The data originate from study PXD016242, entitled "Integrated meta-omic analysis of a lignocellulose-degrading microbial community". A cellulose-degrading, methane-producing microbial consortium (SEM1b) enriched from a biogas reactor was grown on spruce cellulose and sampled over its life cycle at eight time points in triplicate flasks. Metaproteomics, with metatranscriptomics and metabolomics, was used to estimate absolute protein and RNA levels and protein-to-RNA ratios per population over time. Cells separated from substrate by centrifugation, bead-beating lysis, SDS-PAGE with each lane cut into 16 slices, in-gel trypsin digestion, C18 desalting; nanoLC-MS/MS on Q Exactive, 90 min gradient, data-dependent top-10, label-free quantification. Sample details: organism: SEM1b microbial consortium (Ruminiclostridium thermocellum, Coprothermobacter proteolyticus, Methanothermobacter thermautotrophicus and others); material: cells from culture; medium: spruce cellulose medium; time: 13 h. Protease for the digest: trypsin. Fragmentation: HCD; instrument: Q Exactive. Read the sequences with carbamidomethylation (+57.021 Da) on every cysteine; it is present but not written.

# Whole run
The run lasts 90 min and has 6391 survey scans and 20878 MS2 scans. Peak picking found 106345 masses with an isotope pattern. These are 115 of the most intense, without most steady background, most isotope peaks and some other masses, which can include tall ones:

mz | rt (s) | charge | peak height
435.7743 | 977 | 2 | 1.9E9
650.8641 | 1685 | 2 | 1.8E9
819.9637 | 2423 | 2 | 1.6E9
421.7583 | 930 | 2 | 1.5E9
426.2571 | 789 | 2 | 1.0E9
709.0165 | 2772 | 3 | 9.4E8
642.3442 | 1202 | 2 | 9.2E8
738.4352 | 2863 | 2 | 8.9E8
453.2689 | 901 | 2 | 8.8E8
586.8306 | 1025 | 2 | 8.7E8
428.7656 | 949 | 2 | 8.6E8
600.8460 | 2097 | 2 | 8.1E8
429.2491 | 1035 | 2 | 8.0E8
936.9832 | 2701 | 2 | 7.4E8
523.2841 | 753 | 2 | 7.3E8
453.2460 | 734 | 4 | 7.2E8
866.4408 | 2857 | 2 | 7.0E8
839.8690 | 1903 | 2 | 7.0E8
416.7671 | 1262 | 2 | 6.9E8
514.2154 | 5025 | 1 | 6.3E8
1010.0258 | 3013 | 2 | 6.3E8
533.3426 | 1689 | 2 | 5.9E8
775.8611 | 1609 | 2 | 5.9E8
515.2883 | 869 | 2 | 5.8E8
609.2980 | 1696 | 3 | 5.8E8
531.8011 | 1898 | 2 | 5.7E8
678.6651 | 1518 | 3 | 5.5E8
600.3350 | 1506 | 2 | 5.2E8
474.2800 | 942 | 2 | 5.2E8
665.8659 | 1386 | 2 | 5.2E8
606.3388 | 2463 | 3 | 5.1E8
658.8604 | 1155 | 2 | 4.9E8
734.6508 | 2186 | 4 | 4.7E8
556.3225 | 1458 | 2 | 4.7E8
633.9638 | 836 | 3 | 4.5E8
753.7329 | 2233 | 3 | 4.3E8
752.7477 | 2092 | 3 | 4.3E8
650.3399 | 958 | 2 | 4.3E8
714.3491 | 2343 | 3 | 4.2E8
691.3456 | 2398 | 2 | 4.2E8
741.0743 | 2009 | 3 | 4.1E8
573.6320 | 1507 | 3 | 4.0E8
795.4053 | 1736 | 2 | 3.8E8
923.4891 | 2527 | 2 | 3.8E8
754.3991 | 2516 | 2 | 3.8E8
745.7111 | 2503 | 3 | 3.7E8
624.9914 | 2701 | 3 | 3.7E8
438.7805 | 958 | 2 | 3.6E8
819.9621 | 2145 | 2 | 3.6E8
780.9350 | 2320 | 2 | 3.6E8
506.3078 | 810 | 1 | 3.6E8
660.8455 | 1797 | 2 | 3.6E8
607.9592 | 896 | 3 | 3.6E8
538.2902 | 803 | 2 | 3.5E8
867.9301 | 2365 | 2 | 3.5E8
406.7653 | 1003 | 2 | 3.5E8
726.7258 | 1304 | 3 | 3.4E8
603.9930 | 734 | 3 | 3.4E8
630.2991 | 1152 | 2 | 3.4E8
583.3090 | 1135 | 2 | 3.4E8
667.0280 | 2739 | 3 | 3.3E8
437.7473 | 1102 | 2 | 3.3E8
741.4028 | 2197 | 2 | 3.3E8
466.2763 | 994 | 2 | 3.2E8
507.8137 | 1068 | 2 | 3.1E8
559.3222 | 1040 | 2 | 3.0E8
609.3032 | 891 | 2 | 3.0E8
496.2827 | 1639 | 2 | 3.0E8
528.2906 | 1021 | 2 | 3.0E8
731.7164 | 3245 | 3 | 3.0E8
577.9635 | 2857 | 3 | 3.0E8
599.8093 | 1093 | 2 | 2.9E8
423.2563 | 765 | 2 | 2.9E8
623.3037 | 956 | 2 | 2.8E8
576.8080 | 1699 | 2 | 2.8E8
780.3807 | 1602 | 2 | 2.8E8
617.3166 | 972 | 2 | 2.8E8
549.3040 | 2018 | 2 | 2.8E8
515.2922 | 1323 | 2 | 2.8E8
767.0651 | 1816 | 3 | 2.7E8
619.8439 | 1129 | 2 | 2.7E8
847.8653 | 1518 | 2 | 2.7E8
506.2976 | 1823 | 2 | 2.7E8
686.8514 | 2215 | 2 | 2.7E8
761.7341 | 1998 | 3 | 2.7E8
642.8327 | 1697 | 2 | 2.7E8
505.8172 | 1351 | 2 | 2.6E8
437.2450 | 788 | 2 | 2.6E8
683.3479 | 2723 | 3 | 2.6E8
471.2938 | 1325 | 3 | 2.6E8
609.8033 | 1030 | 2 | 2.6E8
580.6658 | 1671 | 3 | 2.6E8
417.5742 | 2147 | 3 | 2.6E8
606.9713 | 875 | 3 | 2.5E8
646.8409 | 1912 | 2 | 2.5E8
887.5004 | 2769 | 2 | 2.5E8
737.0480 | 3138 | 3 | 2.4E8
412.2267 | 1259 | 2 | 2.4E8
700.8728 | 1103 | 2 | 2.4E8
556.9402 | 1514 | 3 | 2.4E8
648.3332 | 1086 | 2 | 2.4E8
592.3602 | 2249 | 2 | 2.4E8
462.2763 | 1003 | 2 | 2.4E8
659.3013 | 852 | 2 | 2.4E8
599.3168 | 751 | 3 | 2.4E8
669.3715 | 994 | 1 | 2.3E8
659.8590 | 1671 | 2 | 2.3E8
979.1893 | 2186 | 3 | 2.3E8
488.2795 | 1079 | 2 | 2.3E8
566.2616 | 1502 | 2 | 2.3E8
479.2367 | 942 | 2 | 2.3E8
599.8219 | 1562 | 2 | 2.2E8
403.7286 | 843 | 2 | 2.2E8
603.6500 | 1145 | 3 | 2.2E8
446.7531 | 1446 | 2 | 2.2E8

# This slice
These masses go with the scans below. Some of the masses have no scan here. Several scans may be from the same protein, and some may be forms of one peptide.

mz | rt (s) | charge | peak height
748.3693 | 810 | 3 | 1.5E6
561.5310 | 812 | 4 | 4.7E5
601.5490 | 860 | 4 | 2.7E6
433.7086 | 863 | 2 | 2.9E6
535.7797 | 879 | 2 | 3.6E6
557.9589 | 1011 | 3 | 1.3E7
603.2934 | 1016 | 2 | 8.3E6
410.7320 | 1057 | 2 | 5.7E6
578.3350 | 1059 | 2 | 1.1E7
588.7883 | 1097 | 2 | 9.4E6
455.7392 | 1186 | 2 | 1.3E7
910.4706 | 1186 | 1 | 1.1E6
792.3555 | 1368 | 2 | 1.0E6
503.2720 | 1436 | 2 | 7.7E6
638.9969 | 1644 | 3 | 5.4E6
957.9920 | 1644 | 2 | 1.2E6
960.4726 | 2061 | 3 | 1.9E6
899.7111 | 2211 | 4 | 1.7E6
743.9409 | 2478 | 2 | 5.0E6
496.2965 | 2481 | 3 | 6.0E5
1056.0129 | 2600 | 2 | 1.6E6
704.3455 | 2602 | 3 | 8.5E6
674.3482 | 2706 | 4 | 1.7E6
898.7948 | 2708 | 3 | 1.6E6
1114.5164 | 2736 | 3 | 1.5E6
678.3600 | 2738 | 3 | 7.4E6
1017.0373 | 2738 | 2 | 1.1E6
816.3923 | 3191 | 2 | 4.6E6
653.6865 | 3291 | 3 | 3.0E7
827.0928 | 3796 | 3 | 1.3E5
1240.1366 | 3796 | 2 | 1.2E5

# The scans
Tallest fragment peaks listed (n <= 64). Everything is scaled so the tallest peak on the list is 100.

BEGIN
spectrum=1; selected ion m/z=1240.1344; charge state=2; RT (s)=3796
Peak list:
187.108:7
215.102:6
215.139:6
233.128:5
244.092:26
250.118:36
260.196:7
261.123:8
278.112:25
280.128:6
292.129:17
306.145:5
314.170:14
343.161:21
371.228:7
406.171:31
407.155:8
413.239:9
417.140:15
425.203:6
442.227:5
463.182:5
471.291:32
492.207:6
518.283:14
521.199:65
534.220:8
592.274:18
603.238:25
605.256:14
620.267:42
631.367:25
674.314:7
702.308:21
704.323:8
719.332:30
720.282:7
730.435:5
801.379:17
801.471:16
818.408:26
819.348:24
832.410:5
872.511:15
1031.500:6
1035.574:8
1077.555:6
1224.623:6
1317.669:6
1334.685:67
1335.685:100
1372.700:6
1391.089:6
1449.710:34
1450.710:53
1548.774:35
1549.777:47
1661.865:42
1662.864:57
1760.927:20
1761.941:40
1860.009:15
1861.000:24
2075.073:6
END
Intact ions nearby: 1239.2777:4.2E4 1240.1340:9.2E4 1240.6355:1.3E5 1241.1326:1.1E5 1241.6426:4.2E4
Match: NYQDVVVIVDPSDYAAVLEELK
ID confidence: 0.99
Source protein: Bifunctional purine biosynthesis protein PurH (purH, A3DEU9, Acetivibrio thermocellus)
Annotation: y_12 M+1 (1335.685), y_12 (1334.685), b_4 (521.199), y_15 M+1 (1662.864), y_13 M+1 (1450.710), y_14 M+1 (1549.777), y_15 (1661.865), b_5 (620.267), y_16 M+1 (1761.941), a_2 (250.118), y_14 (1548.774), y_13 (1449.710), b_3 (406.171), b_6 (719.332), internal-QD (244.092), b_7 (818.408), b_2 (278.112), b_5-NH3 (603.238), y_5 (631.367), y_17 M+1 (1861.000), b_6-NH3 (702.308), internal-QDV (343.161), y_16 (1760.927), a_5 (592.274), b_7-NH3 (801.379), internal-YQ (292.129), y_7 (801.471), y_17 (1860.009), y_8 (872.511), y_4 (518.283), internal-PSDYAA (605.256), internal-DVV (314.170), internal-DVVV (413.239), y_9 (1035.574), internal-PSDYA (534.220), internal-YQD (407.155), y_2 (260.196), y_3-H2O (371.228), internal-DV-CO (187.108), b_11-H2O (1224.623), y_12-NH3 (1317.669), internal-DV (215.102), internal-PSDY (463.182), internal-QDVV (442.227), y_6 (730.435), internal-YAA (306.145)

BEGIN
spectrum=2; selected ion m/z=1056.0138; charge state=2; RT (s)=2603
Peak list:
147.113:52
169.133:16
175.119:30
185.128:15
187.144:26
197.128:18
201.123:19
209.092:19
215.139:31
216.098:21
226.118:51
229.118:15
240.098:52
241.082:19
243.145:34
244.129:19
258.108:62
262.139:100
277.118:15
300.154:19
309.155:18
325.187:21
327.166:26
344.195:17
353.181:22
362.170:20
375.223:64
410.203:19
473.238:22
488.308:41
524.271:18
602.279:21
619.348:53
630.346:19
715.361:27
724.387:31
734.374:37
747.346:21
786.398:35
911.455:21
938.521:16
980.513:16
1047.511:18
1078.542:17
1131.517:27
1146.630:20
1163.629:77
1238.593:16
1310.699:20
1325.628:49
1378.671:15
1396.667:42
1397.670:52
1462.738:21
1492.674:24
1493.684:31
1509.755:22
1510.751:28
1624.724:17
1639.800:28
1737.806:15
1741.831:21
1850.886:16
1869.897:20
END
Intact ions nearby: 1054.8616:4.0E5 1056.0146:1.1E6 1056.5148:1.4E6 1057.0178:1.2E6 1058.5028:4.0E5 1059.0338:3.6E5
Match: EQIGEDEFPQTLSLTFEK
ID confidence: 0.90
Source protein: Bifunctional purine biosynthesis protein PurH (purH, A3DEU9, Acetivibrio thermocellus)
Annotation: y_10 (1163.629), b_2 (258.108), y_5-H2O (619.348), b_2-H2O (240.098), y_1 (147.113), y_6 (724.387), internal-PQT (327.166), b_3-H2O (353.181), y_11 (1310.699), b_2-NH3 (241.082), b_4-H2O (410.203), internal-IGE (300.154), internal-PQT-H2O (309.155), y_4 (524.271), y_8 (938.521)

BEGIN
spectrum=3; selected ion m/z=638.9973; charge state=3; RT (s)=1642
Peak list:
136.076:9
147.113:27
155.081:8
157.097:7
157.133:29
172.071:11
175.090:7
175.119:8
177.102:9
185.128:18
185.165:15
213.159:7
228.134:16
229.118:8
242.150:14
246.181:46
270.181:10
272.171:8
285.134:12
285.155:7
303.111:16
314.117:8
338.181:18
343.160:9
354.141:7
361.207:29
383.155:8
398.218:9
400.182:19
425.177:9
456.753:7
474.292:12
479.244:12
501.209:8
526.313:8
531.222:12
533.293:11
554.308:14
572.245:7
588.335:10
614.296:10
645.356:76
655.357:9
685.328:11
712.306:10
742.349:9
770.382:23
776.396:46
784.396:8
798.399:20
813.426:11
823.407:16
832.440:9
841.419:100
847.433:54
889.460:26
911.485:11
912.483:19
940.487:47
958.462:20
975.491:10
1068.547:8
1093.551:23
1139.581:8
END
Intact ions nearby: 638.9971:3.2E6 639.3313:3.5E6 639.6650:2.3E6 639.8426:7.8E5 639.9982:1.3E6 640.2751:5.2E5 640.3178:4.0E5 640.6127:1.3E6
Match: GVIFHTDAVQAMGNLDVK
ID confidence: 0.99
Source protein: Cysteine desulfurase IscS (iscS1, L7VQR6, Thermoclostridium stercorarium)
Annotation: b_8 (841.419), y_6 (645.356), y_8 (847.433), b_9 (940.487), y_7 (776.396), y_2 (246.181), y_3 (361.207), y_1 (147.113), b_7 (770.382), y_9-NH3 (958.462), internal-GNLD (400.182), y_15 2+ (823.407), internal-MGN (303.111), internal-VQ (228.134), internal-VI-CO (185.165), b_5 (554.308), y_4 (474.292), internal-FH (285.134), y_9-H2O 2+ (479.244), a_8 (813.426), internal-GN (172.071), b_3 (270.181), y_9 (975.491), y_5 (588.335), internal-HTDA (425.177), internal-NLD (343.160), b_6 (655.357), internal-IFH (398.218), a_5 (526.313), internal-LD (229.118), b_10 (1068.547), b_11 (1139.581), internal-FHTD (501.209), b_2 (157.097), internal-HTD (354.141), internal-VI (213.159), internal-GNL (285.155)

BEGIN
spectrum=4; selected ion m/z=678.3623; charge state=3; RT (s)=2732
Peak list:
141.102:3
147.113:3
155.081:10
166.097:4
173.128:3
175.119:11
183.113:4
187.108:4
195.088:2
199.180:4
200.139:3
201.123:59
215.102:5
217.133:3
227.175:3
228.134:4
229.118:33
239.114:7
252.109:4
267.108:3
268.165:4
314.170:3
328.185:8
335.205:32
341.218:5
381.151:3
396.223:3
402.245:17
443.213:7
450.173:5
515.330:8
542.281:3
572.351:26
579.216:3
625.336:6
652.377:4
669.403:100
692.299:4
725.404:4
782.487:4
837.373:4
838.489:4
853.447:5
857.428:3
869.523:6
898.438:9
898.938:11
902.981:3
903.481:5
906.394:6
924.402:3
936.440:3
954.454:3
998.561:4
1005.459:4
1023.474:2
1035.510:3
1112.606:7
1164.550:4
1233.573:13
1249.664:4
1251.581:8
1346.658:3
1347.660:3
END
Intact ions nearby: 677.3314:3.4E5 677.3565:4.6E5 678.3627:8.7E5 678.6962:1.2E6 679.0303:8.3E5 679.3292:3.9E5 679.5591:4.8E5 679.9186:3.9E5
Match: DLVDVLEHNESIPGIGAVR
ID confidence: 0.99
Source protein: DNA-directed RNA polymerase subunit alpha (COPRO5265_0985, B5Y960, Coprothermobacter proteolyticus)
Annotation: y_7 (669.403), a_2 (201.123), b_2 (229.118), y_7 2+ (335.205), y_6 (572.351), y_4 (402.245), b_11-H2O (1233.573), y_1 (175.119), internal-PG (155.081), b_3 (328.185), b_11 (1251.581), y_5 (515.330), y_11 (1112.606), b_4 (443.213), internal-EH-CO (239.114), y_12 2+ (625.336), y_9 (869.523), internal-VD (215.102), y_16 2+ (853.447), y_17 2+ M+1 (903.481), internal-IGAV (341.218), internal-IPG (268.165), b_10 (1164.550), y_10 (998.561), internal-HN (252.109), y_7-NH3 (652.377), internal-VD-CO (187.108), y_8 (782.487), internal-GIG (228.134), y_12 (1249.664), b_5 (542.281), y_17 2+ (902.981), b_12-H2O M+1 (1347.660), b_12-H2O (1346.658), internal-VDV (314.170), internal-PGIGA (396.223), internal-EH (267.108), internal-EHN (381.151), b_9 (1035.510)

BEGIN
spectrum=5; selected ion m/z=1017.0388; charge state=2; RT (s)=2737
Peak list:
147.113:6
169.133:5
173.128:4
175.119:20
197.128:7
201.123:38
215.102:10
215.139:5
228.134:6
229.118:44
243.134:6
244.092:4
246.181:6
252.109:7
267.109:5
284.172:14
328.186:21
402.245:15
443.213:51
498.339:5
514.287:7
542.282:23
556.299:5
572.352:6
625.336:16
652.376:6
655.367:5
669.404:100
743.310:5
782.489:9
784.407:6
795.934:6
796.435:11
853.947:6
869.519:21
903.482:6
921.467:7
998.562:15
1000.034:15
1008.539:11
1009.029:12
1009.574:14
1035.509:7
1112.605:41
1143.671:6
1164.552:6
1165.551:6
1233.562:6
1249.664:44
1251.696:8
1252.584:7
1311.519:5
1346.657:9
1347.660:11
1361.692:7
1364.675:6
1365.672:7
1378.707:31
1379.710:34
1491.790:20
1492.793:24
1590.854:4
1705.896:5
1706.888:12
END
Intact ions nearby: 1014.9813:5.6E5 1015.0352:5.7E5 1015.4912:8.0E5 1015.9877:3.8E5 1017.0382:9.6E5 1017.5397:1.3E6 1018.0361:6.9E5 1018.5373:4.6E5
Same neutral mass as scan 4, at another charge and at about the same time. Shared peaks include scan 4's y_6, y_7, y_8, y_9, y_10, y_11, y_12 and y_12 2+.
Match: DLVDVLEHNESIPGIGAVR
ID confidence: 0.99
Source protein: DNA-directed RNA polymerase subunit alpha (COPRO5265_0985, B5Y960, Coprothermobacter proteolyticus)
Annotation: y_7 (669.404), b_4 (443.213), y_12 (1249.664), b_2 (229.118), y_11 (1112.605), a_2 (201.123), y_13 M+1 (1379.710), y_13 (1378.707), y_14 M+1 (1492.793), b_5 (542.282), b_3 (328.186), y_9 (869.519), y_1 (175.119), y_14 (1491.790), y_12 2+ (625.336), y_4 (402.245), y_10 (998.562), y_15 2+ M+1 (796.435), b_12-H2O M+1 (1347.660), internal-VD (215.102), b_12-H2O (1346.657), y_8 (782.489), a_5 (514.287), internal-HN (252.109), b_12 M+1 (1365.672), b_9 (1035.509), b_8 (921.467), y_7-NH3 (652.376), b_10 M+1 (1165.551), b_7 (784.407), y_15 2+ (795.934), y_6 (572.352), b_12 (1364.675), b_10 (1164.552), internal-GIG (228.134), b_11-H2O (1233.562), internal-LE (243.134), internal-LE-CO (215.139), internal-EH (267.109), b_6 (655.367), y_16 (1705.896), y_15 (1590.854), internal-NE (244.092)

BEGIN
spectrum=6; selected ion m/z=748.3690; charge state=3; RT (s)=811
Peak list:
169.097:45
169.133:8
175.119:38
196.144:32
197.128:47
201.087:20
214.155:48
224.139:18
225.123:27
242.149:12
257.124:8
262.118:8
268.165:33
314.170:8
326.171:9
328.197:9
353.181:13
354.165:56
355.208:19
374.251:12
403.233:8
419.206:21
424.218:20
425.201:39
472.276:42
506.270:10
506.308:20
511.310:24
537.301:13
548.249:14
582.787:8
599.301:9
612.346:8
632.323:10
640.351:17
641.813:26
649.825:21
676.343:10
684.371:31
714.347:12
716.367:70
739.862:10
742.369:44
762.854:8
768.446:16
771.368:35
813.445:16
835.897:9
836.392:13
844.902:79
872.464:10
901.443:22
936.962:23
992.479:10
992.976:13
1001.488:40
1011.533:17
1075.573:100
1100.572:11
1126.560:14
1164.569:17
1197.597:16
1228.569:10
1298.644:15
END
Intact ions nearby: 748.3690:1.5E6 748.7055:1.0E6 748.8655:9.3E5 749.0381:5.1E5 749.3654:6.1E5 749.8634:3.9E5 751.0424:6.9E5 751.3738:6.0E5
Match: QIEAIFNETADNEKEHAKR
ID confidence: 0.90
Source protein: Rubrerythrin (Cthe_0860, A3DDR5, Acetivibrio thermocellus)
Annotation: y_14 2+ (844.902), b_3-NH3 (354.165), a_2 (214.155), precursor-H2O 3+ (742.369), y_17 2+ (1001.488), b_4-NH3 (425.201), y_1 (175.119), y_13 2+ (771.368), b_6-H2O (684.371), b_2-NH3 (225.123), y_4 (511.310), y_16 2+ (936.962), y_15 2+ (901.443), y_11 2+ (649.825), internal-EA (201.087), b_4-H2O (424.218), b_2-H2O (224.139), y_8 (1011.533), y_5 (640.351), y_10 (1197.597), y_6 (768.446), y_11 (1298.644), y_9 (1126.560), y_14-NH3 2+ (836.392), y_17-NH3 2+ (992.976), b_5-H2O (537.301), b_3-H2O (353.181), y_3 (374.251), b_2 (242.149), y_12 2+ (714.347), y_8 2+ (506.270), y_17-H2O 2+ (992.479), y_10 2+ (599.301), y_14-H2O 2+ (835.897), internal-FN (262.118), y_13-NH3 2+ (762.854), internal-IEA (314.170)

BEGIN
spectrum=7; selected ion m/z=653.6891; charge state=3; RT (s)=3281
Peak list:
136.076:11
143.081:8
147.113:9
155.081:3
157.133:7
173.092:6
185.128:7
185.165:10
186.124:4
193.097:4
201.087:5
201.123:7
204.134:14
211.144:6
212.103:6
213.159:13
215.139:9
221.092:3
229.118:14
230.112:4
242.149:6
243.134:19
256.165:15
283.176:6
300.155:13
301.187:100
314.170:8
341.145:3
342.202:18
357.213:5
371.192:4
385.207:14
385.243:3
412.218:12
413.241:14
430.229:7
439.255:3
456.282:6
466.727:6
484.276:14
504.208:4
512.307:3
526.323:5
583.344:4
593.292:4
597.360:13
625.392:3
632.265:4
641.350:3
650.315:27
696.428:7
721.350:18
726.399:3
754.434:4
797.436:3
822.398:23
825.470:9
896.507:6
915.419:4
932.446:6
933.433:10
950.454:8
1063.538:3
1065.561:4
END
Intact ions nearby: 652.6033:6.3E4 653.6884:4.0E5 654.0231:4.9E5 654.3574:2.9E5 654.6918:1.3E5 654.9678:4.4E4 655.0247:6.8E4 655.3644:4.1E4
Match: no confident match

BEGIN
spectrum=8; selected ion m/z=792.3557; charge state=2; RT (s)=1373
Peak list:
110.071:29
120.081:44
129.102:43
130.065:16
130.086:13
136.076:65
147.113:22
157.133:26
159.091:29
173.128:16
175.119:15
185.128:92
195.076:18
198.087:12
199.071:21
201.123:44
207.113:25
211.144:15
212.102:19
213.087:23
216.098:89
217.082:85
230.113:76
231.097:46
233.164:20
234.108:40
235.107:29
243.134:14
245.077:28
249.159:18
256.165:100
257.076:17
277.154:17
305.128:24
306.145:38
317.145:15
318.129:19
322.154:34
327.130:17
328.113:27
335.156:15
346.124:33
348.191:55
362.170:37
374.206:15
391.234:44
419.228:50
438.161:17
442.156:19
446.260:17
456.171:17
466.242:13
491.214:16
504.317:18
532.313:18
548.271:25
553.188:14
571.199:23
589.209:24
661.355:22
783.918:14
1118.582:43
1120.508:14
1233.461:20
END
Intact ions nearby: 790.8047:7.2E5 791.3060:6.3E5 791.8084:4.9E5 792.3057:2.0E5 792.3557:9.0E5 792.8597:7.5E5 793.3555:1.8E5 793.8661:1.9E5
Match: LAAYLEGGTEDETQS
ID confidence: 0.99
Source protein: DNA-directed RNA polymerase subunit alpha (COPRO5265_0985, B5Y960, Coprothermobacter proteolyticus)
Annotation: b_3 (256.165), b_2 (185.128), y_2-H2O (216.098), y_2-NH3 (217.082), immonium Y (136.076), internal-AYL (348.191), b_4 (419.228), a_4 (391.234), y_2 (234.108), internal-AAY (306.145), internal-TED (346.124), internal-TED-H2O (328.113), a_2 (157.133), b_6 (661.355), y_3-NH3 (318.129), a_5 (504.317), b_5 (532.313), y_3 (335.156), y_3-H2O (317.145), b_11 (1120.508)

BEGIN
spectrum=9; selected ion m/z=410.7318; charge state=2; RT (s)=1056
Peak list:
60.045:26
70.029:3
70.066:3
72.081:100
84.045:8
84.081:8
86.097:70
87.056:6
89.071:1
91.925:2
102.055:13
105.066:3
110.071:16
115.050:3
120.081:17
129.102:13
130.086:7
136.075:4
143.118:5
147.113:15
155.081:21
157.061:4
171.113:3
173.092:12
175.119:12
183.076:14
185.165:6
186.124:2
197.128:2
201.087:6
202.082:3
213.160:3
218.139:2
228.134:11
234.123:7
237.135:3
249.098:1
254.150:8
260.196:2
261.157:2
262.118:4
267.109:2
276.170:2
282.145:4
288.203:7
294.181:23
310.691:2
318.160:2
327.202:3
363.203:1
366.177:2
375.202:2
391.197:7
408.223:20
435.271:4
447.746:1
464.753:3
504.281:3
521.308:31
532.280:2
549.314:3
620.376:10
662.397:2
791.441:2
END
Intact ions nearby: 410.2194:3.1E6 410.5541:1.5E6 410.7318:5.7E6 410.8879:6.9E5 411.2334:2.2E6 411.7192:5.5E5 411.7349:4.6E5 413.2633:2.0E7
Match: AEVINFK
ID confidence: 0.75
Runners-up: AEVLNFK [0.05]; another sequence or form [0.20]
Source protein: Ribosome-binding ATPase YchF (engD, F4LVT4, Tepidanaerobacter acetatoxydans), if the peptide is right
Annotation (first sequence): immonium V (72.081), immonium L/I (86.097), y_4 (521.308), y_2 (294.181), y_3 (408.223), immonium F (120.081), y_1 (147.113), b_2-H2O (183.076), y_1-H2O (129.102), immonium E (102.055), a_2 (173.092), internal-IN (228.134), y_5 (620.376), immonium K-NH3 (84.081), immonium E-H2O (84.045), internal-NF-CO (234.123), y_3-NH3 (391.197), y_1-NH3 (130.086), b_2 (201.087), immonium N (87.056), internal-VI-CO (185.165), b_3-H2O (282.145), internal-NF (262.118), internal-VIN (327.202), internal-VI (213.160), y_4-NH3 (504.281), y_2-H2O (276.170), internal-INF (375.202), y_5 2+ (310.691), y_4 2+ (261.157)

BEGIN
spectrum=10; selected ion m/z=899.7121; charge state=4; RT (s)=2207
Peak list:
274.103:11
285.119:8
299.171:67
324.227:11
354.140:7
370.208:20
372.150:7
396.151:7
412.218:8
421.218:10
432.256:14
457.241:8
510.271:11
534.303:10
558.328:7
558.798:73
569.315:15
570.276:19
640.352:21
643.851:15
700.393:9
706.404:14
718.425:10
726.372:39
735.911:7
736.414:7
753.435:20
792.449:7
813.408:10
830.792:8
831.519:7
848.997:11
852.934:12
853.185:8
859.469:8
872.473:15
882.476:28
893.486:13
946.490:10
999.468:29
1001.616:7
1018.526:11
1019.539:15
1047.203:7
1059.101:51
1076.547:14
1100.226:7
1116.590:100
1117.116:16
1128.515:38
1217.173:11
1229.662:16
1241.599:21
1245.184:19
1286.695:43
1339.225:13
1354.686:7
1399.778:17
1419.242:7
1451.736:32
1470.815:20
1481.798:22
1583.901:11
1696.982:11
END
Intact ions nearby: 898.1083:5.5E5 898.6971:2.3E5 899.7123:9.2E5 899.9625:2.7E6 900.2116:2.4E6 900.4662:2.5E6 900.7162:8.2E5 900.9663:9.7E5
Match: GIQASSGSACTSGSLDPSHVLLAIGLPHEIAHGSLR
ID confidence: 0.99
Source protein: Cysteine desulfurase IscS (iscS1, L7VQR6, Thermoclostridium stercorarium)
Annotation: y_10 (1116.590), y_10 2+ (558.798), b_3 (299.171), y_20 2+ (1059.101), y_12 (1286.695), y_8 (882.476), y_6 (640.352), y_7 (753.435), b_4 (370.208), y_14 (1470.815), y_24 2+ (1245.184), y_13 (1399.778), y_11 (1229.662), y_9 (1019.539), y_5 (569.315), y_12 2+ (643.851), y_20 3+ (706.404), y_4 (432.256), y_26 2+ (1339.225), y_16 2+ (848.997), y_9 2+ (510.271), y_15 (1583.901), y_16 (1696.982), y_27 3+ (946.490), internal-PSHVL (534.303), internal-PSHV (421.218), y_13 2+ (700.393), y_25 3+ (859.469), b_5 (457.241), y_7-NH3 (736.414), y_31 3+ (1047.203), y_27 2+ (1419.242), y_14 2+ (735.911), y_15 2+ (792.449)

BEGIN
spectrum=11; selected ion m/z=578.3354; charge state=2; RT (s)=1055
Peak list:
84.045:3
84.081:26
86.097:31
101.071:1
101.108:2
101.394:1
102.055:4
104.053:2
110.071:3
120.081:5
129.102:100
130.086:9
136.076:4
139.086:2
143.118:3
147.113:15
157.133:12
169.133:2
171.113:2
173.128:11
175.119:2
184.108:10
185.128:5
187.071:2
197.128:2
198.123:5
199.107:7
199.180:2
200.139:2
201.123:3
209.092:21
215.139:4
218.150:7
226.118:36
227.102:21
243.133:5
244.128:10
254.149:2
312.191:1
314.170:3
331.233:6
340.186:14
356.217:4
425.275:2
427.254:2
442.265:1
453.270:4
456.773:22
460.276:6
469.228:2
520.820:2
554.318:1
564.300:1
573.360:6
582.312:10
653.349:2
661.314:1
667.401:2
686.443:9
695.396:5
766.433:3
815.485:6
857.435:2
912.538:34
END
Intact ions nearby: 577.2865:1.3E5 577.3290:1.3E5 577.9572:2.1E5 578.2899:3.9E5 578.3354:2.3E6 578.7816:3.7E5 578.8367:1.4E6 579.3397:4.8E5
Match: DKPEIIELAK
ID confidence: 0.99
Source protein: Peptidase T (pepT, B5Y9V8, Coprothermobacter proteolyticus)
Annotation: y_1-H2O (129.102), b_2-H2O (226.118), y_8 (912.538), immonium L/I (86.097), immonium K-NH3 (84.081), y_8 2+ (456.773), b_2-NH3 (227.102), y_1 (147.113), b_6-NH3 2+ (340.186), internal-LA-CO (157.133), b_2 (244.128), internal-PEIIE (582.312), y_6 (686.443), y_1-NH3 (130.086), y_2 (218.150), y_7 (815.485), y_3 (331.233), y_5 (573.360), y_4 (460.276), internal-PEIIEL (695.396), internal-EI (243.133), internal-LA (185.128), internal-PEII (453.270), immonium E (102.055), internal-EI-CO (215.139), internal-EII (356.217), y_2-NH3 (201.123), immonium E-H2O (84.045), internal-ELA (314.170), y_2-H2O (200.139), y_9 2+ (520.820), internal-IELA (427.254), immonium K (101.108), y_4-H2O (442.265)

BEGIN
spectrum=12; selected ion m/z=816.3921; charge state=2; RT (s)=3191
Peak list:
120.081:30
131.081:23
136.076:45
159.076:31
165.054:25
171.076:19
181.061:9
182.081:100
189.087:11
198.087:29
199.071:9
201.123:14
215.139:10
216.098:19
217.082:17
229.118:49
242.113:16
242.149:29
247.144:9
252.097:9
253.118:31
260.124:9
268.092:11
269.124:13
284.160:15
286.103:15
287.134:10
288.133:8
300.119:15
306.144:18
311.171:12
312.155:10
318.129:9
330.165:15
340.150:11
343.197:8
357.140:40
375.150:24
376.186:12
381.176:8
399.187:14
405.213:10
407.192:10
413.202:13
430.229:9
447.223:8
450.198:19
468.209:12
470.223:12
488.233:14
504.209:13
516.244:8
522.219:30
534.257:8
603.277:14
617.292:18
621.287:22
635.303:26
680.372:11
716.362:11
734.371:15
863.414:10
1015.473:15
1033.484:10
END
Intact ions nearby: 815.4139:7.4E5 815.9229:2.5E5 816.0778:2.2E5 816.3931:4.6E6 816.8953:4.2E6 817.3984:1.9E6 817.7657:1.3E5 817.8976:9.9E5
Match: unidentified

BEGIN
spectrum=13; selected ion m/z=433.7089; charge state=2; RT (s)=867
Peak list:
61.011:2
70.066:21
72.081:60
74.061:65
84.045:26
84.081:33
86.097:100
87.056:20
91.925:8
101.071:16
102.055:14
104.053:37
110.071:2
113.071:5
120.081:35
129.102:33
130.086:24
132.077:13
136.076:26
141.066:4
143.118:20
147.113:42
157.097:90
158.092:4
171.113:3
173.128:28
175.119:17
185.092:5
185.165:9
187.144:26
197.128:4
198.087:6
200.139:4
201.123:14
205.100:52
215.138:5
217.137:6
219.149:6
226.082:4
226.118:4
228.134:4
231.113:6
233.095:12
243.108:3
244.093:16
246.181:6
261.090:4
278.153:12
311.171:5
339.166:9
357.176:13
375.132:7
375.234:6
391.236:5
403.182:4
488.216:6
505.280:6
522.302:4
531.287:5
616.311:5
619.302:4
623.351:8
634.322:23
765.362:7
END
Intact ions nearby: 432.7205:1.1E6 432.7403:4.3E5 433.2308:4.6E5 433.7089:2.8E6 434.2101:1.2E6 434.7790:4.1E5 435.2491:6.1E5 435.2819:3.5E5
Match: TMENLMK
ID confidence: 0.99
Source protein: Rubrerythrin (Cthe_0860, A3DDR5, Acetivibrio thermocellus)
Annotation: immonium L/I (86.097), a_1 (74.061), a_2 (205.100), y_1 (147.113), immonium M (104.053), immonium K-NH3 (84.081), y_1-H2O (129.102), immonium E-H2O (84.045), y_1-NH3 (130.086), y_5 (634.322), immonium N (87.056), immonium E (102.055), internal-ENL (357.176), b_2 (233.095), y_2 (278.153), internal-ENL-H2O (339.166), internal-MEN (375.132), y_6 (765.362), internal-MENL (488.216), y_4 (505.280), y_5-H2O (616.311), y_3 (391.236)

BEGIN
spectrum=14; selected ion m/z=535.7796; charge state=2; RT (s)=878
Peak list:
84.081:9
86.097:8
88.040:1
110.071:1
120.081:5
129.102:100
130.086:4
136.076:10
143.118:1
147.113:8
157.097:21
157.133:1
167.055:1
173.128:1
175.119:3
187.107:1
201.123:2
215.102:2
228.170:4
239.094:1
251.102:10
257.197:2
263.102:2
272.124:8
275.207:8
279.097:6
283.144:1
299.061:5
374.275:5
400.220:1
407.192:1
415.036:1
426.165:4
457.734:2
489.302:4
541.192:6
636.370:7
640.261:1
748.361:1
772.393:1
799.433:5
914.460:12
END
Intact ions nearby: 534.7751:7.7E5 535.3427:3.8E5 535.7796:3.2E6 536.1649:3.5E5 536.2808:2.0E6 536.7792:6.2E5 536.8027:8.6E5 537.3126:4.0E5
Match: GVDYFDVKK
ID confidence: 0.99
Source protein: Peptidase T (pepT, B5Y9V8, Coprothermobacter proteolyticus)
Annotation: a_2 (129.102), b_2 (157.097), y_7 (914.460), internal-DY-CO (251.102), immonium Y (136.076), immonium K-NH3 (84.081), y_2 (275.207), b_3 (272.124), y_1 (147.113), y_5 (636.370), internal-DY (279.097), internal-DYFD (541.192), y_3 (374.275), y_6 (799.433), immonium F (120.081), y_1-NH3 (130.086), y_4 (489.302), internal-VK (228.170), internal-DYF (426.165), y_7 2+ (457.734), y_2-H2O (257.197), internal-FD (263.102), internal-VD (215.102), internal-VD-CO (187.107), y_6 2+ (400.220), immonium D (88.040)

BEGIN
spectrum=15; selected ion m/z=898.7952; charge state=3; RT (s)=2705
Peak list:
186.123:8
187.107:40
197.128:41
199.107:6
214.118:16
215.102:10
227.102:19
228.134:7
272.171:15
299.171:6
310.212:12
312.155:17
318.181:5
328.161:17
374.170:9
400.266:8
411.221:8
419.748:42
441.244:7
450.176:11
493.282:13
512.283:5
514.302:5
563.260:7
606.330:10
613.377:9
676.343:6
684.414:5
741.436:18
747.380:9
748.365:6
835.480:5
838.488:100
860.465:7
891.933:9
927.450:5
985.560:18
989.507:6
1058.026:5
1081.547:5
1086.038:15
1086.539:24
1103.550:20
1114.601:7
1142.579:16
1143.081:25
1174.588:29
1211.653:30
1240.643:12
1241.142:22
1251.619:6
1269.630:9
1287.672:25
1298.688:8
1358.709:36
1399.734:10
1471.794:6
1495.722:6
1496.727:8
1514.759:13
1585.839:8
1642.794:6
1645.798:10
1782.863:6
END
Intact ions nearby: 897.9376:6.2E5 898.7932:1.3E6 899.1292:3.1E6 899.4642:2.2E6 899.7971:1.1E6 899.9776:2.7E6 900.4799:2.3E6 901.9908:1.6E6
Match: DVPVIGFLAHMDTSPEFPGANVKPR
ID confidence: 0.99
Source protein: Peptidase T (pepT, B5Y9V8, Coprothermobacter proteolyticus)
Annotation: y_8 (838.488), y_8 2+ (419.748), internal-VP (197.128), a_2 (187.107), y_11 (1211.653), y_21 2+ M+1 (1143.081), y_20 2+ M+1 (1086.539), y_23 2+ M+1 (1241.142), internal-PE (227.102), y_7 (741.436), y_9 (985.560), b_3 (312.155), y_21 2+ (1142.579), internal-NV (214.118), y_20 2+ (1086.038), y_2 (272.171), y_9 2+ (493.282), y_14 (1514.759), y_23 2+ (1240.643), internal-PVI (310.212), y_15 (1645.798), b_2 (215.102), y_13 (1399.734), y_11 2+ (606.330), y_16 2+ (891.933), y_5 (613.377), internal-PEF (374.170), y_3 (400.266), b_4 (411.221), y_12 (1298.688), internal-NV-CO (186.123), y_10 (1114.601), b_24-H2O 2+ (1251.619), y_16 (1782.863), internal-PE-CO (199.107), y_6 (684.414), internal-IGF (318.181), internal-PVIGF (514.302), y_17 2+ (927.450)

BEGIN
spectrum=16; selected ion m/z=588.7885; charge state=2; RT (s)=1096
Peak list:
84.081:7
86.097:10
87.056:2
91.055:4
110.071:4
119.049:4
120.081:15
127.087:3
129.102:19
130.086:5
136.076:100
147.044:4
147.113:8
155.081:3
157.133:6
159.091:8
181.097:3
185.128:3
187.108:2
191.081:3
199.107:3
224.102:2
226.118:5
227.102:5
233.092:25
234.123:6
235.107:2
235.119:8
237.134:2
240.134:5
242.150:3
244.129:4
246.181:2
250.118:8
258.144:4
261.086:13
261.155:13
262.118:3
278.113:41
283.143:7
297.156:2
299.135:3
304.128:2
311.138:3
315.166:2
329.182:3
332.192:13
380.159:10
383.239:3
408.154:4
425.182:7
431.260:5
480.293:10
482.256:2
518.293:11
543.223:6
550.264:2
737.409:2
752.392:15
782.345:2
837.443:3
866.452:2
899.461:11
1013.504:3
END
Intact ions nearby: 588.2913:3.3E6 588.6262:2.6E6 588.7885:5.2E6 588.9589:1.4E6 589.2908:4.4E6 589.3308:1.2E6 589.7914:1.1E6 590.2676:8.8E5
Match: YNFYASVANK
ID confidence: 0.99
Source protein: Rubrerythrin (Cthe_0860, A3DDR5, Acetivibrio thermocellus)
Annotation: immonium Y (136.076), b_2 (278.113), y_1-H2O (129.102), immonium F (120.081), y_7 (752.392), y_3 (332.192), y_2 (261.155), b_2-NH3 (261.086), y_8 (899.461), y_5 (518.293), y_1 (147.113), a_2 (250.118), internal-FY-CO (283.143), immonium K-NH3 (84.081), b_3 (425.182), internal-NF-CO (234.123), y_4 (431.260), internal-ASV-H2O (240.134), y_1-NH3 (130.086), y_2-NH3 (244.129), internal-ASV (258.144), b_3-NH3 (408.154), internal-NF (262.118), internal-ASVA (329.182), y_9 (1013.504), internal-FY (311.138), internal-SV (187.108), internal-YA (235.107), immonium N (87.056), y_3-NH3 (315.166)
Apparently also in the isolation window: GPSLM(ox)PGGSPEAWPHVK [z=3] - b_2 (155.081), y_2 (246.181), y_3 (383.239), y_4 (480.293), y_6 (737.409), y_7 (866.452)

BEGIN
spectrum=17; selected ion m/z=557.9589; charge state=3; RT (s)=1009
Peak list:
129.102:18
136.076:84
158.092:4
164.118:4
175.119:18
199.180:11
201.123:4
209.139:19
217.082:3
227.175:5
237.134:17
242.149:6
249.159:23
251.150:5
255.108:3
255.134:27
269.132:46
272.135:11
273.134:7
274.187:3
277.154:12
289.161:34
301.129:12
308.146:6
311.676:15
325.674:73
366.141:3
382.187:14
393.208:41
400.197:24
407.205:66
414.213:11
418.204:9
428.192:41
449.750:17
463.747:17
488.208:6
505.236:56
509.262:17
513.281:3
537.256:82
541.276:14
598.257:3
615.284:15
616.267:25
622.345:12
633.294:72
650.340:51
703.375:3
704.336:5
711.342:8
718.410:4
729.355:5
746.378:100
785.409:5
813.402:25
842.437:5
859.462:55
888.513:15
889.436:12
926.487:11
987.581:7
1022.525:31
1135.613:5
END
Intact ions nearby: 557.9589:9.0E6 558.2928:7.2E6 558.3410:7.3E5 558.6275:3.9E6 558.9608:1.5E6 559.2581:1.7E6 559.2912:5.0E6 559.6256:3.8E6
Match: (ac)-M(ox)DRRVPLSELQNR
ID confidence: 0.55
Runners-up: another sequence or form [0.45]
Source protein: Xaa-Pro dipeptidase PepQ (pepQ, L7VQD2, Thermoclostridium stercorarium), if the peptide is right
Annotation: y_6 (746.378), b_6 2+ (407.205), y_7 (859.462), y_2 (289.161), b_6 (813.402), y_3-NH3 (400.197), y_1 (175.119), b_7 2+ (463.747), b_7 (926.487), y_2-NH3 (272.135), y_6-NH3 (729.355), y_7-NH3 (842.437), a_6 (785.409), y_1-NH3 (158.092), y_4-NH3 (513.281)

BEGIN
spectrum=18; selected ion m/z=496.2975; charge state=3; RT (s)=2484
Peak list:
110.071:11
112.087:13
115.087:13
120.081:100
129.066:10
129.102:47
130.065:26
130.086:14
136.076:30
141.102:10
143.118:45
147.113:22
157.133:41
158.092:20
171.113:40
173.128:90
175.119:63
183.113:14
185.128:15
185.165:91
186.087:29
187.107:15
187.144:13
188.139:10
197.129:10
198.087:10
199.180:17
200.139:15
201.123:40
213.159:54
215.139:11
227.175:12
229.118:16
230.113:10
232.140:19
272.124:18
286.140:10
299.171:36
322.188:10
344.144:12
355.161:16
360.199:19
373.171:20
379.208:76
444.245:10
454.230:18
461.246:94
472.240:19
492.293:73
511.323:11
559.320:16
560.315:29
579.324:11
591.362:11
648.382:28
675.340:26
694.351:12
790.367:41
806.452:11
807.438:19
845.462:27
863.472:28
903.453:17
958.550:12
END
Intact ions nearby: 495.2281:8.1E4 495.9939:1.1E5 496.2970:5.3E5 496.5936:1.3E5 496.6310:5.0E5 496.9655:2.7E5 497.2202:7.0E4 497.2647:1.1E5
Match: VLLGQIGGTGVLGFR
ID confidence: 0.99
Source protein: DNA-directed RNA polymerase subunit alpha (COPRO5265_0985, B5Y960, Coprothermobacter proteolyticus)
Annotation: immonium F (120.081), a_2 (185.165), y_3 (379.208), y_4 (492.293), y_1 (175.119), b_2 (213.159), internal-LGQ (299.171), y_6 (648.382), y_9 (863.472), y_9-H2O (845.462), y_1-NH3 (158.092), immonium R-NH3 (112.087), y_10-H2O (958.550), y_5 (591.362), y_8 (806.452), b_5 (511.323), y_2 (322.188)

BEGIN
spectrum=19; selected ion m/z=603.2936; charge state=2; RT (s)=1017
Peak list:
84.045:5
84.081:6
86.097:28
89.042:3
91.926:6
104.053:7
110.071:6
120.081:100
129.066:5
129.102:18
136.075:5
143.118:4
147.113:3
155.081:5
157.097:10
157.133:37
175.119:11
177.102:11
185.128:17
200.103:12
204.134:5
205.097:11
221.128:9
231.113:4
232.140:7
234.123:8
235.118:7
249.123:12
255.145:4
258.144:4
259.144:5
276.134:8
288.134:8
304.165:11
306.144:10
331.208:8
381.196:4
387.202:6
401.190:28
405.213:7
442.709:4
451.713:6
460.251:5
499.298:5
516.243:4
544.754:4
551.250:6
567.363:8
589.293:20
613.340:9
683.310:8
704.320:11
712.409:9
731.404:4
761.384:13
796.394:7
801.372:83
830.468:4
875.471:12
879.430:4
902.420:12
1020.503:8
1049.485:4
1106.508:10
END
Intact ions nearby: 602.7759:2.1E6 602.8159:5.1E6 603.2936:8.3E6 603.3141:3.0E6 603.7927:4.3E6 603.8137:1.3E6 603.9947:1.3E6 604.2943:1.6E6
Match: VGFTPDEEVGR
ID confidence: 0.99
Source protein: Peptidase T (pepT, B5Y9V8, Coprothermobacter proteolyticus)
Annotation: immonium F (120.081), y_7 (801.372), y_7 2+ (401.190), y_5 (589.293), a_2 (129.102), y_8 (902.420), internal-FT (249.123), internal-GF (205.097), y_6 (704.320), b_3 (304.165), y_1 (175.119), internal-GF-CO (177.102), internal-GFT (306.144), y_10 (1106.508), b_2 (157.097), internal-FT-CO (221.128), y_3 (331.208), internal-GFT-H2O (288.134), b_4 (405.213), y_2 (232.140), y_8 2+ (451.713), b_4-H2O (387.202), immonium E-H2O (84.045), y_4 (460.251), y_10-H2O 2+ (544.754), y_8-H2O 2+ (442.709), y_9 (1049.485), y_9-H2O 2+ (516.243), internal-FT-H2O (231.113)

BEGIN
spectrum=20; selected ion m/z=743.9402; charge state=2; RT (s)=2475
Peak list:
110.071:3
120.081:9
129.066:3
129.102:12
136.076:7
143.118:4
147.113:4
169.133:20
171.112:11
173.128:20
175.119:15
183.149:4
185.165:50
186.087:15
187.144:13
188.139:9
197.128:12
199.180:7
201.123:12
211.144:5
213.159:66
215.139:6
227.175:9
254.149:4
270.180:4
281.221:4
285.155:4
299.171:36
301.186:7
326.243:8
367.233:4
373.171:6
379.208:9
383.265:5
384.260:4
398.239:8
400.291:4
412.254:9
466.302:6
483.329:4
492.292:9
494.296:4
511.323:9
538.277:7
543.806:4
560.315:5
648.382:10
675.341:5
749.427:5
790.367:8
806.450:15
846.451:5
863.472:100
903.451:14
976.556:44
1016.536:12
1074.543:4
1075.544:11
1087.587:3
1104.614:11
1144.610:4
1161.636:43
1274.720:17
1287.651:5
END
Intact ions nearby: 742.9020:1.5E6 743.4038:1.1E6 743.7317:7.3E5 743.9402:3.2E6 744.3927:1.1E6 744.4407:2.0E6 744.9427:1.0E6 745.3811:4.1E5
Same neutral mass as scan 18, at another charge and at about the same time. Shared peaks include scan 18's b_2, b_5, y_1, y_3, y_4, y_6, y_8 and y_9.
Match: VLLGQIGGTGVLGFR
ID confidence: 0.99
Source protein: DNA-directed RNA polymerase subunit alpha (COPRO5265_0985, B5Y960, Coprothermobacter proteolyticus)
Annotation: y_9 (863.472), b_2 (213.159), a_2 (185.165), y_10 (976.556), y_12 (1161.636), internal-LGQ (299.171), y_13 (1274.720), y_8 (806.450), internal-GQ (186.087), y_1 (175.119), y_11 (1104.614), internal-LG (171.112), y_6 (648.382), internal-LLGQ (412.254), internal-LL (227.175), y_4 (492.292), y_3 (379.208), b_5 (511.323), immonium F (120.081), b_3 (326.243), internal-LL-CO (199.180), y_7 (749.427), y_9-NH3 (846.451), b_4 (383.265), b_5-NH3 (494.296), a_5 (483.329), y_12-NH3 (1144.610), internal-GVL (270.180), internal-LG-CO (143.118), y_11-H2O 2+ (543.806), y_11-NH3 (1087.587)

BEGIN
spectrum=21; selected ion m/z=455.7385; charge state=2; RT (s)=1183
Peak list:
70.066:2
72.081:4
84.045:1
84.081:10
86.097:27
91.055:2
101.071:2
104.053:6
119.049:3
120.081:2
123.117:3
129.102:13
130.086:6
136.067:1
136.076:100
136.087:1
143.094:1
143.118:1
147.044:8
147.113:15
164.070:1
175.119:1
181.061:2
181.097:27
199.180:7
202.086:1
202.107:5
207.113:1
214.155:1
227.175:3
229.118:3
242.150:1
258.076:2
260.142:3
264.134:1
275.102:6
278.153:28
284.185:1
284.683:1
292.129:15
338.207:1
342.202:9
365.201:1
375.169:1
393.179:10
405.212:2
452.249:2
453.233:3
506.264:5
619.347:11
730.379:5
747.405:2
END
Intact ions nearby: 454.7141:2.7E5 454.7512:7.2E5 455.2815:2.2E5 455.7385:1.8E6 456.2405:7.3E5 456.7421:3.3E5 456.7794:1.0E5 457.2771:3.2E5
Match: YQLLDMK
ID confidence: 0.99
Source protein: Acetate kinase (ackA, A0A1H2YPK8, Tepidimicrobium xylanilyticum)
Annotation: immonium Y (136.076), y_2 (278.153), immonium L/I (86.097), y_1 (147.113), b_2 (292.129), y_1-H2O (129.102), y_5 (619.347), y_3 (393.179), immonium K-NH3 (84.081), internal-LLD (342.202), internal-LL-CO (199.180), y_1-NH3 (130.086), b_2-NH3 (275.102), immonium M (104.053), y_4 (506.264), y_6-NH3 (730.379), y_2-H2O (260.142), internal-LD (229.118), internal-LL (227.175), y_6 (747.405), b_3 (405.212), immonium Q (101.071), internal-QL (242.150), y_6-H2O 2+ (365.201), immonium Q-NH3 (84.045), a_2 (264.134), y_3-H2O (375.169), internal-QL-CO (214.155)

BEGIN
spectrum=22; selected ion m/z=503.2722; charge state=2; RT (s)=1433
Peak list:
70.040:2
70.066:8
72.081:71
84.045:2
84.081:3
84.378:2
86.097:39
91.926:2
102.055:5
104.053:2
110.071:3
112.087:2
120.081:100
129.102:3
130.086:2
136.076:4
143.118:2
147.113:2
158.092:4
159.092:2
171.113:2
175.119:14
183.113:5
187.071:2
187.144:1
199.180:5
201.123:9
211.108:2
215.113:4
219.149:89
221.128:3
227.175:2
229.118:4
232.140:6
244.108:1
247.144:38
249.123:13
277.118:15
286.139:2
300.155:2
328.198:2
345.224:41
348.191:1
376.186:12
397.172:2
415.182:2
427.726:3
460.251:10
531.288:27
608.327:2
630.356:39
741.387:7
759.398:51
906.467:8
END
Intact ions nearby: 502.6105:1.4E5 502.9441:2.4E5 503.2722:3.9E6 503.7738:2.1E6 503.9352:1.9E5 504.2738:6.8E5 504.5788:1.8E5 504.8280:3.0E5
Match: VFEVADLGR
ID confidence: 0.99
Source protein: DNA-directed RNA polymerase subunit alpha (COPRO5265_0985, B5Y960, Coprothermobacter proteolyticus)
Annotation: immonium F (120.081), a_2 (219.149), immonium V (72.081), y_7 (759.398), y_3 (345.224), y_6 (630.356), immonium L/I (86.097), b_2 (247.144), y_5 (531.288), internal-FE (277.118), y_1 (175.119), internal-FE-CO (249.123), b_3 (376.186), y_4 (460.251), internal-EV-CO (201.123), y_8 (906.467), y_7-H2O (741.387), y_2 (232.140), immonium E (102.055), y_1-NH3 (158.092), y_2-NH3 (215.113), internal-EV (229.118), immonium R-NH3 (112.087), y_3-NH3 (328.198), internal-VA-CO (143.118), internal-VAD (286.139), immonium E-H2O (84.045), internal-VA (171.113), internal-AD (187.071), internal-EVA (300.155), internal-EV-H2O (211.108), internal-EVAD (415.182), a_3 (348.191)

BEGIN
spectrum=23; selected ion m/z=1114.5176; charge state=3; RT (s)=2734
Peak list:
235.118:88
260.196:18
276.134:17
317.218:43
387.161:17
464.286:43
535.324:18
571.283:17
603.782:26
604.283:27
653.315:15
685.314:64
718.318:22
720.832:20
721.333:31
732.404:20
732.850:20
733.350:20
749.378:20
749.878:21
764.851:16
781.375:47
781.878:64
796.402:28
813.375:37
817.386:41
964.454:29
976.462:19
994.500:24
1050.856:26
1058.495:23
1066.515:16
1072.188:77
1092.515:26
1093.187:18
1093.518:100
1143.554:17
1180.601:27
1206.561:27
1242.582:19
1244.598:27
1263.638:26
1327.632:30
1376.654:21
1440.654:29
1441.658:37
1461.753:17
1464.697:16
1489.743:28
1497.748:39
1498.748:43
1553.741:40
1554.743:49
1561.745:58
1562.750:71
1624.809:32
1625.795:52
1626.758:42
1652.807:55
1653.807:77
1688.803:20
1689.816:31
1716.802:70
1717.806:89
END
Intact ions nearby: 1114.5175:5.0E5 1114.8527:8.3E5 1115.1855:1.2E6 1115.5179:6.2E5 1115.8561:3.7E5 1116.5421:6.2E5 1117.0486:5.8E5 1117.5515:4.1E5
Match: DRDIAM(ox)VFQNYALYPHMTVYDNMAFGLK as its M+2 isotope
ID confidence: 0.75
Runners-up: DRDIAM(ox)VFQNYALYPHMTVYDN(deam)MAFGLK as its M+1 isotope [0.15]
Source protein: Carbohydrate ABC transporter ATP-binding protein, CUT1 family (SAMN05660923_02794, A0A1H3E164, Tepidimicrobium xylanilyticum)
Annotation (first sequence): b_9 M+1 (1093.518), b_14 M+1 (1717.806), b_14-CH4SO M+1 (1653.807), b_14 (1716.802), b_11 2+ (685.314), b_14-CH4SO (1652.807), b_13 M+1 (1554.743), y_4 (464.286), y_3 (317.218), b_7 (817.386), b_13 (1553.741), b_12 M+1 (1441.658), b_12 2+ M+1 (721.333), a_14 M+1 (1689.816), b_12 (1440.654), b_8 (964.454), b_13-CH4SO (1489.743), b_10 (1206.561), b_10 2+ M+1 (604.283), b_9 (1092.515), b_10 2+ (603.782), y_9 (1058.495), b_6 (718.318), b_12-CH4SO (1376.654), b_12 2+ (720.832), a_14 (1688.803), y_2 (260.196), y_5 (535.324), b_3 (387.161), internal-AFG (276.134), b_5 (571.283)

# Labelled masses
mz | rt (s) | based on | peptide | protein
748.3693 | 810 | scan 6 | QIEAIFNETADNEKEHAKR | Rubrerythrin (A3DDR5)
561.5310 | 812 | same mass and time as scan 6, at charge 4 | QIEAIFNETADNEKEHAKR | Rubrerythrin (A3DDR5)
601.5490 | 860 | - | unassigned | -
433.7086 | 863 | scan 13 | TMENLMK | Rubrerythrin (A3DDR5)
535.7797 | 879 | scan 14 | GVDYFDVKK | pepT
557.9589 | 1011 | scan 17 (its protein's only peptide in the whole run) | (ac)-M(ox)DRRVPLSELQNR (uncertain) | pepQ, if the peptide is right (rests on one peptide)
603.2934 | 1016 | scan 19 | VGFTPDEEVGR | pepT
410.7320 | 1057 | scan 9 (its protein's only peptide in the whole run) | AEVINFK (uncertain) | engD, if the peptide is right (rests on one peptide)
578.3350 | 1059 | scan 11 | DKPEIIELAK | pepT
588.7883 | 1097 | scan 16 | YNFYASVANK | Rubrerythrin (A3DDR5)
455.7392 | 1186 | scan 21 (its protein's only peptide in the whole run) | YQLLDMK | ackA (rests on one peptide)
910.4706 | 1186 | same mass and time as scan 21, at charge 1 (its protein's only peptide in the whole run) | YQLLDMK | ackA (rests on one peptide)
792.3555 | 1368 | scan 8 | LAAYLEGGTEDETQS | DNA-directed RNA polymerase subunit alpha (B5Y960)
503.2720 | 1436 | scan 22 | VFEVADLGR | DNA-directed RNA polymerase subunit alpha (B5Y960)
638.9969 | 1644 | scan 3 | GVIFHTDAVQAMGNLDVK | iscS1
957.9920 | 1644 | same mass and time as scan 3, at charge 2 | GVIFHTDAVQAMGNLDVK | iscS1
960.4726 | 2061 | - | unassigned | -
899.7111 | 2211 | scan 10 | GIQASSGSACTSGSLDPSHVLLAIGLPHEIAHGSLR | iscS1
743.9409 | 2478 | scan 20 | VLLGQIGGTGVLGFR | DNA-directed RNA polymerase subunit alpha (B5Y960)
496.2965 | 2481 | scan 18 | VLLGQIGGTGVLGFR | DNA-directed RNA polymerase subunit alpha (B5Y960)
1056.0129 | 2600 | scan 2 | EQIGEDEFPQTLSLTFEK | purH
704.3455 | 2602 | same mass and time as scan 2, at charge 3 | EQIGEDEFPQTLSLTFEK | purH
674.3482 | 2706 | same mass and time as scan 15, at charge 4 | DVPVIGFLAHMDTSPEFPGANVKPR | pepT
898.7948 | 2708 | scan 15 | DVPVIGFLAHMDTSPEFPGANVKPR | pepT
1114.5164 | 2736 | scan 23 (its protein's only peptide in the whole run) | DRDIAM(ox)VFQNYALYPHMTVYDNMAFGLK as its M+2 isotope (uncertain) | Carbohydrate ABC transporter ATP-binding protein, CUT1 family (A0A1H3E164) (rests on one peptide)
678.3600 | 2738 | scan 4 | DLVDVLEHNESIPGIGAVR | DNA-directed RNA polymerase subunit alpha (B5Y960)
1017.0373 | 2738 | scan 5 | DLVDVLEHNESIPGIGAVR | DNA-directed RNA polymerase subunit alpha (B5Y960)
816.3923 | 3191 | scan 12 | unassigned | -
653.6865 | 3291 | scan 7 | unassigned | -
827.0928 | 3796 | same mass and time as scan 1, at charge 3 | NYQDVVVIVDPSDYAAVLEELK | purH
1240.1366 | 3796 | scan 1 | NYQDVVVIVDPSDYAAVLEELK | purH

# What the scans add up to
- Scans 1 and 2: 2 peptides of Bifunctional purine biosynthesis protein PurH (purH, A3DEU9, Acetivibrio thermocellus). These scans cover residues 137-158 and 192-209 of its 514 residues.
- Scans 3 and 10: 2 peptides of Cysteine desulfurase IscS (iscS1, L7VQR6, Thermoclostridium stercorarium). These scans cover residues 172-189 and 318-353 of its 396 residues.
- Scans 4, 5, 8, 18, 20 and 22: 4 peptides of DNA-directed RNA polymerase subunit alpha (COPRO5265_0985, B5Y960, Coprothermobacter proteolyticus). These scans cover residues 4-12, 47-61, 279-297 and 305-319 of its 319 residues.
- Scans 6, 13 and 16: 3 peptides of Rubrerythrin (Cthe_0860, A3DDR5, Acetivibrio thermocellus). These scans cover residues 9-15, 27-36 and 41-59 of its 197 residues.
- Scans 11, 14, 15 and 19: 4 peptides of Peptidase T (pepT, B5Y9V8, Coprothermobacter proteolyticus). These scans cover residues 71-95, 170-189 and 330-339 of its 410 residues.